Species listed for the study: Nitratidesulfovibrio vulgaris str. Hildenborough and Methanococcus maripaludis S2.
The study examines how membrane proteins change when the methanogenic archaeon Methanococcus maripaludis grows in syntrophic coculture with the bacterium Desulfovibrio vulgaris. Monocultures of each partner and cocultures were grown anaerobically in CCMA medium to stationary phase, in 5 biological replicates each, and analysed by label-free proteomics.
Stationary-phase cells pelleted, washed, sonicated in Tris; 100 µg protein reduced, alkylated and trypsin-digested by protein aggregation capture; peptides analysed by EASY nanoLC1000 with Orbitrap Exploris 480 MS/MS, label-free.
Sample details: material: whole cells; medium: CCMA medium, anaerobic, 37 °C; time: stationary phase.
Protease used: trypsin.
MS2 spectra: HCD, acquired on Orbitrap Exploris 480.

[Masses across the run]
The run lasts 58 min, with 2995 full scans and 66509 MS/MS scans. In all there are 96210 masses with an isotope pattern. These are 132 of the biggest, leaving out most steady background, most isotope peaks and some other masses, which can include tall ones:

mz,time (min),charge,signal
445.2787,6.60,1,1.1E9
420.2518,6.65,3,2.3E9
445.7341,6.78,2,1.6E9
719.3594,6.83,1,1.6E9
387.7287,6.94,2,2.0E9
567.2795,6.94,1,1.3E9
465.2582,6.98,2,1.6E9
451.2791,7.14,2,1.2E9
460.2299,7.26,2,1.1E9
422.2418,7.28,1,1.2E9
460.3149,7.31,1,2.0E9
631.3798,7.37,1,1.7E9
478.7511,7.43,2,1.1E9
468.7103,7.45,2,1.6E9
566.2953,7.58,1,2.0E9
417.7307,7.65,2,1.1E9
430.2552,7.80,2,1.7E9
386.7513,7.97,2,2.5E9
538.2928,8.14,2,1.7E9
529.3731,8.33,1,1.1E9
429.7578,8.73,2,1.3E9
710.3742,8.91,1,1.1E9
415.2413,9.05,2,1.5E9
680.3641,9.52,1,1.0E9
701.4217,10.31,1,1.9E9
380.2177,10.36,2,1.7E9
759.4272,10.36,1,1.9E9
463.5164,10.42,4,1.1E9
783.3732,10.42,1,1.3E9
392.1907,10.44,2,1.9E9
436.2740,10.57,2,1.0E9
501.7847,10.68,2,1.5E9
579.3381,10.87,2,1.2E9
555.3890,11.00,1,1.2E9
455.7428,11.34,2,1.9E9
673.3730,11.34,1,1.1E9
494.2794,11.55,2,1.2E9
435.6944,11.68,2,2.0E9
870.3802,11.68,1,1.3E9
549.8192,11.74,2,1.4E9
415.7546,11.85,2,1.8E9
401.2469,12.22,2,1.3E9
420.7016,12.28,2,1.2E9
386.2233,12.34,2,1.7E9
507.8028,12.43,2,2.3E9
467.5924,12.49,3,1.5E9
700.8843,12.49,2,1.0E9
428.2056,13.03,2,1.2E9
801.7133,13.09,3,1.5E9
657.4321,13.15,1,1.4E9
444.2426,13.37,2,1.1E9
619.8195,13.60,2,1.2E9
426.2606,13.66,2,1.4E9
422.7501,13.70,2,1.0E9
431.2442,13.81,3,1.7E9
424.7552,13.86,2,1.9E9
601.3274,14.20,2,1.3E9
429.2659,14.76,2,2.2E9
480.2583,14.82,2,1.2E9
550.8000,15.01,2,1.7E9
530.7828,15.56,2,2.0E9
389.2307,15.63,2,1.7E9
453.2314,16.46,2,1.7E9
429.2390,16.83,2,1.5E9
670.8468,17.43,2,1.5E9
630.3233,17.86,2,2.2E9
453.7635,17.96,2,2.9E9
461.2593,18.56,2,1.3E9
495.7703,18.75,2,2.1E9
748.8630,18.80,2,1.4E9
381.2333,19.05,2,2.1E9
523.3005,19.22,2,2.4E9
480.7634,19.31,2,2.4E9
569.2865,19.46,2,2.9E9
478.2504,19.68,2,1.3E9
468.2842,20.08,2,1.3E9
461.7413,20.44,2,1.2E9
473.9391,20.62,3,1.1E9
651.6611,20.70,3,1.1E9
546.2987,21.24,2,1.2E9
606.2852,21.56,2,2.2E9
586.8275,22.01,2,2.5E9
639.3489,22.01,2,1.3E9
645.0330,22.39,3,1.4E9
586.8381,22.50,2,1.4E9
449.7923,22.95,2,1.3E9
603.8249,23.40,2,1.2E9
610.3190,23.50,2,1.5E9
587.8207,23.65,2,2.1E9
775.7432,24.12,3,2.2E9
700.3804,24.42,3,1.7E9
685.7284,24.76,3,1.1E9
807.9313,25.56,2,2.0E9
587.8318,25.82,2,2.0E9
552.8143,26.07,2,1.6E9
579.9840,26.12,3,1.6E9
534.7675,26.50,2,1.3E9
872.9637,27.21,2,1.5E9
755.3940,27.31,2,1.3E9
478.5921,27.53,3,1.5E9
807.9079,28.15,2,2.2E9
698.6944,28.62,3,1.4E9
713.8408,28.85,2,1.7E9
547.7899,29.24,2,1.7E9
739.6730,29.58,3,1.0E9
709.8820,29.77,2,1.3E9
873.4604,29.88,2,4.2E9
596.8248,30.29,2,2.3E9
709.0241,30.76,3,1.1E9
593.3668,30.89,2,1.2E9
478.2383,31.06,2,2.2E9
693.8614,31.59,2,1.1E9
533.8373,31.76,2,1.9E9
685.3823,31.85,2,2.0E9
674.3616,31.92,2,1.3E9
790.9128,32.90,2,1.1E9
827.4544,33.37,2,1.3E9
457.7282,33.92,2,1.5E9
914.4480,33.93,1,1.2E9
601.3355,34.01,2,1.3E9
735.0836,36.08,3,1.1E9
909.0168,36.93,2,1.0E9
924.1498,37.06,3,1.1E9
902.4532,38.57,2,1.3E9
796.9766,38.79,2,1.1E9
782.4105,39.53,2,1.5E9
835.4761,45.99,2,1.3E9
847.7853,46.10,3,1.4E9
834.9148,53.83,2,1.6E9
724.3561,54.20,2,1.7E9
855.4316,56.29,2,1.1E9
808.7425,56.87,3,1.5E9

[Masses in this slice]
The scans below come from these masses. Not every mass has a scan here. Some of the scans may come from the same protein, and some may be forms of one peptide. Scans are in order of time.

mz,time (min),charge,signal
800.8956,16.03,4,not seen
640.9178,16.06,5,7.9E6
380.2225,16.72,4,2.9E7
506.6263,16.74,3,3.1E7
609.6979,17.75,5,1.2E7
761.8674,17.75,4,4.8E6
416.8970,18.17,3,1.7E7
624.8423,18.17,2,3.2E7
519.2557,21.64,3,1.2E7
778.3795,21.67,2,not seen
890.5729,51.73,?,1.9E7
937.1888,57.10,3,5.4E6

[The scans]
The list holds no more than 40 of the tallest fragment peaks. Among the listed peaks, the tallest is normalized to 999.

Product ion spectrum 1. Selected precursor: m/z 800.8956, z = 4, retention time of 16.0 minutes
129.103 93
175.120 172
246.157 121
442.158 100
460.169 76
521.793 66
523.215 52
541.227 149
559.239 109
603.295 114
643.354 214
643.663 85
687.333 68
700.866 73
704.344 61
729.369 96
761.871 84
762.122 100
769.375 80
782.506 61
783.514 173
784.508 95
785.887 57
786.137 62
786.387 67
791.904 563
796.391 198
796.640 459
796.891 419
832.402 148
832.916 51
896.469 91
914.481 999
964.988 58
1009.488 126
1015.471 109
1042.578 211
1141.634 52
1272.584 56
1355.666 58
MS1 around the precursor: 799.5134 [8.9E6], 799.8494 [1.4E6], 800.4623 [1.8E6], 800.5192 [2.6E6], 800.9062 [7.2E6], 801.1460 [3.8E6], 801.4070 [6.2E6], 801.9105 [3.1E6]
Likeliest peptide: RDNMQAAIDAWHKEHQGRPHDAAAYRR [tentative, 60%]
Matched peaks: 175.12: y1 | 643.66: y16^3 | 729.37: y18^3 | 761.87: y26^4 | 762.12: y26^4 iso1 | 769.38: b13^2 | 796.39: p-18^4 | 796.64: p-17^4 | 796.89: p-17^4 iso1 | 896.47: y15^2 | 964.99: y16^2 | 1009.49: b26^3 | 1015.47: b9 | 1272.58: b11
Likely also present: EADGSVKPITPMEAR (2+, m/z 800.91): 246.16: y2 | 460.17: b5 | 559.24: b6 | 603.30: y5 | 687.33: b7 | 704.34: y6 | 914.48: y8 | 1042.58: y9

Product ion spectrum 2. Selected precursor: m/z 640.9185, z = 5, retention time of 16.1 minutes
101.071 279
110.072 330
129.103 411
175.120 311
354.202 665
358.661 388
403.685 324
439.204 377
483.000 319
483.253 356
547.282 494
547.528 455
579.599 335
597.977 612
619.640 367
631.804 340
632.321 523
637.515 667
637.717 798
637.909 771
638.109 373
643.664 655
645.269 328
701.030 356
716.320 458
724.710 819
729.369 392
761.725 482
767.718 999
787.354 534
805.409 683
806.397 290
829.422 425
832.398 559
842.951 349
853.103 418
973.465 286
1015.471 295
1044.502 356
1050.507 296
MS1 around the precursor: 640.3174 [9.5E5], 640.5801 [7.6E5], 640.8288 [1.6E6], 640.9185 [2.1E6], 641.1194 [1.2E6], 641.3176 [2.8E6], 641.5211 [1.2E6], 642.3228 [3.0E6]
Likeliest peptide: RDNMQAAIDAWHKEHQGRPHDAAAYRR [good, 90%]
Matched peaks: 101.07: Imm-Q | 110.07: Imm-H | 175.12: y1 | 354.20: y6^2 | 358.66: b6^2 | 597.98: y15^3 | 637.52: p-17^5 | 637.72: p-17^5 iso1 | 643.66: y16^3 | 716.32: b6 | 729.37: y18^3 | 767.72: y19^3 | 787.35: b7 | 805.41: y20^3 | 1015.47: b9

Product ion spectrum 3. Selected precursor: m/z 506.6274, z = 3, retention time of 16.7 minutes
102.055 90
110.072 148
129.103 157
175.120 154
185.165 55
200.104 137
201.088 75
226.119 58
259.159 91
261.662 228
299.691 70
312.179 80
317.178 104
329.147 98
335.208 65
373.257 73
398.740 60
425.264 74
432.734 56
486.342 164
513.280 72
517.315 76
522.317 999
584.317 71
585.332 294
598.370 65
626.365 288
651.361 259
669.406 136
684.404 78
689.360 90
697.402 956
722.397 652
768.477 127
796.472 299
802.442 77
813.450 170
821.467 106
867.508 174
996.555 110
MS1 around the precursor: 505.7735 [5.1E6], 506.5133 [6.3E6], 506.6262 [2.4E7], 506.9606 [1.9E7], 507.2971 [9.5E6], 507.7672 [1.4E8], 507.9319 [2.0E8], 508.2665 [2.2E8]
Likeliest peptide: IREGGLAVAEPLHR [firm, 99%]
Matched peaks: 102.06: Imm-E | 110.07: Imm-H | 175.12: y1 | 201.09: internal AE | 261.66: y4^2 | 312.18: y2 | 317.18: y5-18^2 | 398.74: b8^2 | 425.26: y3 | 513.28: b5 | 522.32: y4 | 598.37: a6 | 626.37: b6 | 651.36: y5 | 669.41: a7 | 697.40: b7 | 722.40: y6 | 768.48: a8 | 796.47: b8 | 821.47: y7 | 867.51: b9 | 996.56: b10

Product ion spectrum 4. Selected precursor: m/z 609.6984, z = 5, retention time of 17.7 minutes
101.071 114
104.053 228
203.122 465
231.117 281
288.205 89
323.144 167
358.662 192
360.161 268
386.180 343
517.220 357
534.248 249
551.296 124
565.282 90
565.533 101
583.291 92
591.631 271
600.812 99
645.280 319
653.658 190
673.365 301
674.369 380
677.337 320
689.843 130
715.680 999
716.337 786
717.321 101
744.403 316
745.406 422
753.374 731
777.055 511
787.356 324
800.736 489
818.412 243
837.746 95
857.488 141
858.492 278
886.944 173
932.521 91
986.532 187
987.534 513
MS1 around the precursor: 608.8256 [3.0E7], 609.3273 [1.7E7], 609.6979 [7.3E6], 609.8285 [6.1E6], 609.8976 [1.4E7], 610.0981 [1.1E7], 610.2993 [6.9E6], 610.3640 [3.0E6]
Compared with scan 2, this peptide measures about 156.10 Da lighter. Shared peaks include scan 2's b6^2 and b7. Moved by the same mass, divided by the ion's charge: that scan's y16^3 to 591.63 (y15^3 here), y18^3 to 677.34 (y17^3 here), y20^3 to 753.37 (y19^3 here).
Likeliest peptide: RDNMQAAIDAWHKEHQGRPHDAAAYR [good, 90%]
Matched peaks: 101.07: Imm-Q | 104.05: Imm-M | 323.14: b5^2 | 358.66: b6^2 | 386.18: b3 | 517.22: b4 | 551.30: y5 | 591.63: y15^3 | 645.28: b5 | 653.66: y16^3 | 677.34: y17^3 | 689.84: y12^2 | 715.68: b18^3 | 753.37: y19^3 | 777.06: y20^3 | 787.36: b7 | 800.74: y21^3 | 818.41: y14^2 | 886.94: y15^2
Likely also present: MVELAGNAGQVK (2+, m/z 608.82): 231.12: b2 | 360.16: b3 | 673.37: y7 | 744.40: y8 | 857.49: y9 | 986.53: y10

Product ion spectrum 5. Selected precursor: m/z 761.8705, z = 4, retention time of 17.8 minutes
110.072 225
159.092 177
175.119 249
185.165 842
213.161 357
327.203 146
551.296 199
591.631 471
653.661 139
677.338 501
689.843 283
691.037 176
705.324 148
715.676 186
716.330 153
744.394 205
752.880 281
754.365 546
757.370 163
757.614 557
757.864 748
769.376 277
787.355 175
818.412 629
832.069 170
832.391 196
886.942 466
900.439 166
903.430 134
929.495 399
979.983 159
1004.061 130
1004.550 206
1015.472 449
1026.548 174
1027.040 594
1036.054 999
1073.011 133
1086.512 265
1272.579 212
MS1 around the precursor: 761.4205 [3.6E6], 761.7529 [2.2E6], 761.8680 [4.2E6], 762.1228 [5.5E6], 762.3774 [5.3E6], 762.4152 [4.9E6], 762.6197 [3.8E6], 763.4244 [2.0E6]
The same neutral mass as scan 4, at another charge and at about the same time. Shared peaks include scan 4's b18^3, y5, y12^2, y14^2, y15^2, y15^3, y16^3 and y17^3.
Likeliest peptide: RDNMQAAIDAWHKEHQGRPHDAAAYR [good, 90%]
Matched peaks: 110.07: Imm-H | 159.09: Imm-W | 175.12: y1 | 551.30: y5 | 591.63: y15^3 | 653.66: y16^3 | 677.34: y17^3 | 689.84: y12^2 | 705.32: b12^2 | 715.68: b18^3 | 754.37: y13^2 | 757.37: p-18^4 | 757.61: p-17^4 | 757.86: p-17^4 iso1 | 769.38: b13^2 | 787.36: b7 | 818.41: y14^2 | 832.07: b21^3 | 886.94: y15^2 | 900.44: b8 | 979.98: y16^2 | 1015.47: b9 | 1073.01: b18^2 | 1086.51: b10 | 1272.58: b11

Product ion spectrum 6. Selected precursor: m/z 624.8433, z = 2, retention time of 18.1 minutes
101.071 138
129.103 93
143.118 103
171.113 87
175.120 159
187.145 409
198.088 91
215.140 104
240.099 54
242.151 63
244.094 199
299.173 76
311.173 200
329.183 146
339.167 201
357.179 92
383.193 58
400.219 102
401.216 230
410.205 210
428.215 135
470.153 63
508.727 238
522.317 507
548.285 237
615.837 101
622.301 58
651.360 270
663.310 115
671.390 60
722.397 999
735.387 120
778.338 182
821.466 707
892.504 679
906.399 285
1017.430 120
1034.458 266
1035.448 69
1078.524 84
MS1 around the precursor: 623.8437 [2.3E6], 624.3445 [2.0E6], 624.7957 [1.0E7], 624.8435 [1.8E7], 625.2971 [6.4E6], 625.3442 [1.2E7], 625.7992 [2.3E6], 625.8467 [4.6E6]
Relative to scan 3, this peptide measures about 269.19 Da lighter. The peaks in common include scan 3's y1, y4, y5, y6 and y7. Shifted by that mass: that scan's b5 to 244.09 (b3 here), b6 to 357.18 (b4 here), b7 to 428.22 (b5 here).
Likeliest peptide: EGGLAVAEPLHR [firm, 99%]
Matched peaks: 143.12: internal GL-28 | 171.11: internal GL | 175.12: y1 | 242.15: internal GLA | 244.09: b3 | 299.17: internal GGLA | 329.18: a4 | 339.17: b4-18 | 357.18: b4 | 400.22: a5 | 410.21: b5-18 | 428.22: b5 | 522.32: y4 | 615.84: p-18^2 | 651.36: y5 | 722.40: y6 | 821.47: y7 | 892.50: y8
Likely also present: TLQQDDFPER (2+, m/z 624.80): 215.14: b2 | 401.22: y3 | 548.29: y4 | 663.31: y5 | 778.34: y6 | 906.40: y7 | 1034.46: y8

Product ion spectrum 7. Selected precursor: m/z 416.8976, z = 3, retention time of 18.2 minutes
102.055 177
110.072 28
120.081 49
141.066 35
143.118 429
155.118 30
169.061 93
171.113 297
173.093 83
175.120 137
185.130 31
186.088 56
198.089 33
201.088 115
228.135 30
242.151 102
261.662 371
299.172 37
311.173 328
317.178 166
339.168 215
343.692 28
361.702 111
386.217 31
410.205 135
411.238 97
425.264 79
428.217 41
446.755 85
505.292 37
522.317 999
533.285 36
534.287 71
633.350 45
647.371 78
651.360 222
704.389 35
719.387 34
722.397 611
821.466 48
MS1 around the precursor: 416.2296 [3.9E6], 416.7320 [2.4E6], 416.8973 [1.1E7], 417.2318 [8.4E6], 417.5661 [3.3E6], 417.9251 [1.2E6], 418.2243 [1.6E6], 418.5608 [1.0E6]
Same neutral mass as scan 6, at another charge and at about the same time. Shared peaks include scan 6's b5, y1, y4, y5, y6 and y7.
Likeliest peptide: EGGLAVAEPLHR [firm, 99%]
Matched peaks: 102.06: a1 | 110.07: Imm-H | 143.12: internal GL-28 | 169.06: b2-18 | 171.11: internal GL | 173.09: internal AE-28 | 175.12: y1 | 185.13: internal LA | 201.09: internal AE | 228.14: internal GGL | 242.15: internal GLA | 261.66: y4^2 | 299.17: internal GGLA | 317.18: y5-18^2 | 339.17: b4-18 | 361.70: y6^2 | 410.21: b5-18 | 411.24: y7^2 | 425.26: y3 | 428.22: b5 | 446.76: y8^2 | 505.29: y4-17 | 522.32: y4 | 633.35: y5-18 | 651.36: y5 | 704.39: y6-18 | 722.40: y6 | 821.47: y7

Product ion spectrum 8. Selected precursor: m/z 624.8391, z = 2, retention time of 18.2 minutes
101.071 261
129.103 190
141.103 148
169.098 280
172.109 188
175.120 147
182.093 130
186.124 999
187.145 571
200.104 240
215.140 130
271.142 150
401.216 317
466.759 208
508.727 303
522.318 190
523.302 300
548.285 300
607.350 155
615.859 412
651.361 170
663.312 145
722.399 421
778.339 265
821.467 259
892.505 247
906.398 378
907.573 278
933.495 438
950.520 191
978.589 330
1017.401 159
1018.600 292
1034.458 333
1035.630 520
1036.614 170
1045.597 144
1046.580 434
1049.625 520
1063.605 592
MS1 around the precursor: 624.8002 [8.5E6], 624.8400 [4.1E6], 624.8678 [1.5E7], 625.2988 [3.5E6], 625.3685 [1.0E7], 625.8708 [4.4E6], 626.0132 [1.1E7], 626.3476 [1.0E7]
Same neutral mass as scan 7, in a different charge state and at about the same time. The peaks in common include scan 7's y1, y4, y5, y6 and y7.
Likeliest peptide: EGGLAVAEPLHR [firm, 99%]
Matched peaks: 175.12: y1 | 522.32: y4 | 651.36: y5 | 722.40: y6 | 821.47: y7 | 892.51: y8
Likely also present: TLQQDDFPER (2+, m/z 624.80): 215.14: b2 | 401.22: y3 | 548.29: y4 | 663.31: y5 | 778.34: y6 | 906.40: y7 | 1034.46: y8

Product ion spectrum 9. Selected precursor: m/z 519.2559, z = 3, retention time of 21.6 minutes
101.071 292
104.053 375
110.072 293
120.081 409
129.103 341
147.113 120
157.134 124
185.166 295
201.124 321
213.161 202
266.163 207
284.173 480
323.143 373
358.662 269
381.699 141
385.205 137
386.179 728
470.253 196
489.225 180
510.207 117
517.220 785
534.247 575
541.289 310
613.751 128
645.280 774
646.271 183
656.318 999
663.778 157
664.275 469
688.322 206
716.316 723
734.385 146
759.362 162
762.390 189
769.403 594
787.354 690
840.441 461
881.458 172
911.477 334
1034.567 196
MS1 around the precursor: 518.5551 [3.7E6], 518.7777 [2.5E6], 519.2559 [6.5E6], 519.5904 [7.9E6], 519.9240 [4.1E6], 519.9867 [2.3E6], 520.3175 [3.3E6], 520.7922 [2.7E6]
Compared with scan 4, this peptide measures about 1488.71 Da lighter. The peaks in common include scan 4's b3, b4, b5, b5^2, b6^2 and b7.
Likeliest peptide: RDNMQAAIDAWHK [firm, 99%]
Matched peaks: 101.07: Imm-Q | 104.05: Imm-M | 110.07: Imm-H | 129.10: y1-18 | 147.11: y1 | 266.16: y2-18 | 284.17: y2 | 323.14: b5^2 | 358.66: b6^2 | 385.21: y6^2 | 386.18: b3 | 470.25: y3 | 489.23: a4 | 517.22: b4 | 541.29: y4 | 645.28: b5 | 656.32: y5 | 688.32: a6 | 716.32: b6 | 759.36: a7 | 769.40: y6 | 787.35: b7 | 840.44: y7 | 911.48: y8

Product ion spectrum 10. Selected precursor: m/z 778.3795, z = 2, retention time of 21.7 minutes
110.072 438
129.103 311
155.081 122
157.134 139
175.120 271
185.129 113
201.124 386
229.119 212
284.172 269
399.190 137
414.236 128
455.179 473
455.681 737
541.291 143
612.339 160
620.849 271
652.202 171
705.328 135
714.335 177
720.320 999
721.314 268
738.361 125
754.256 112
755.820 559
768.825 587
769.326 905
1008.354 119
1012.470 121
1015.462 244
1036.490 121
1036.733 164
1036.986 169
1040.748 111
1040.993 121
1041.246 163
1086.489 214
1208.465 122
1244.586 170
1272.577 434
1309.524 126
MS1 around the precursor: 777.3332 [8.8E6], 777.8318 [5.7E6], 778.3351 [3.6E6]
Against scan 5, this peptide measures about 1488.71 Da lighter. Shared peaks include scan 5's b9, b10, b11 and b12^2.
Likeliest peptide: RDNMQAAIDAWHK [good, 90%]
Matched peaks: 110.07: Imm-H | 129.10: y1-18 | 284.17: y2 | 541.29: y4 | 705.33: b12^2 | 769.33: b7-18 | 1015.46: b9 | 1086.49: b10 | 1244.59: a11 | 1272.58: b11

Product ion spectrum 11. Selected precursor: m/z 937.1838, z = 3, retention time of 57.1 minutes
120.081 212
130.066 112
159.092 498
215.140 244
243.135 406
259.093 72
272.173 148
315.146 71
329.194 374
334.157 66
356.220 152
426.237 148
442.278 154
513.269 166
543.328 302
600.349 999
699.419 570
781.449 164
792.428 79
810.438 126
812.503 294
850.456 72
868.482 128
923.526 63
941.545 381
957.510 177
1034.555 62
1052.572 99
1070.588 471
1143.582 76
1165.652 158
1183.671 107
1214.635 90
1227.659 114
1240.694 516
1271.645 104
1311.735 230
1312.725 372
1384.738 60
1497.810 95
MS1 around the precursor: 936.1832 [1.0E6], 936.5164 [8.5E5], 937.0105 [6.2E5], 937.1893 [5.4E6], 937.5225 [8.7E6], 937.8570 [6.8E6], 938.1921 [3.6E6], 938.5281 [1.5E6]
Likeliest peptide: EILPGTGISPSIFWAGLEELVGTLGPR [firm, 99%]
Matched peaks: 120.08: Imm-F | 159.09: Imm-W | 215.14: a2 | 243.14: b2 | 259.09: internal EE | 272.17: y2 | 315.15: internal WAG | 329.19: y3 | 334.16: internal FW | 356.22: b3 | 426.24: internal PGTGI | 442.28: y4 | 513.27: internal PGTGIS | 543.33: y5 | 600.35: y6 | 699.42: y7 | 781.45: b8 | 812.50: y8 | 868.48: b9 | 941.55: y9 | 1034.56: b11-18 | 1052.57: b11 | 1070.59: y10 | 1165.65: b12 | 1183.67: y11 | 1227.66: y24^2 | 1240.69: y12 | 1311.74: y13 | 1312.73: b13 | 1497.81: y14

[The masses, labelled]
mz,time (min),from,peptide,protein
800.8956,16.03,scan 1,RDNMQAAIDAWHKEHQGRPHDAAAYRR (uncertain),"glcB, if the peptide is right"
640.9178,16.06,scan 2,RDNMQAAIDAWHKEHQGRPHDAAAYRR,glcB
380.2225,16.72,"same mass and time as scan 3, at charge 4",IREGGLAVAEPLHR,glcB
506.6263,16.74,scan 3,IREGGLAVAEPLHR,glcB
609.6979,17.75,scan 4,RDNMQAAIDAWHKEHQGRPHDAAAYR,glcB
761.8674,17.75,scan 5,RDNMQAAIDAWHKEHQGRPHDAAAYR,glcB
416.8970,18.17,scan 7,EGGLAVAEPLHR,glcB
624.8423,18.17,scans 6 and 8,EGGLAVAEPLHR,glcB
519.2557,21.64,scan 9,RDNMQAAIDAWHK,glcB
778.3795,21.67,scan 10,RDNMQAAIDAWHK,glcB
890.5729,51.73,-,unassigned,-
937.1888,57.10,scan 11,EILPGTGISPSIFWAGLEELVGTLGPR,glcB

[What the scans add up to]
- Scans 2, 3, 4, 5, 6, 7, 8, 9, 10 and 11: 6 peptides of Malate synthase G (glcB, Q72E78, Nitratidesulfovibrio vulgaris). These scans cover residues 5-18, 23-49 and 57-83 of its 729 residues. Scan 1 may belong here too.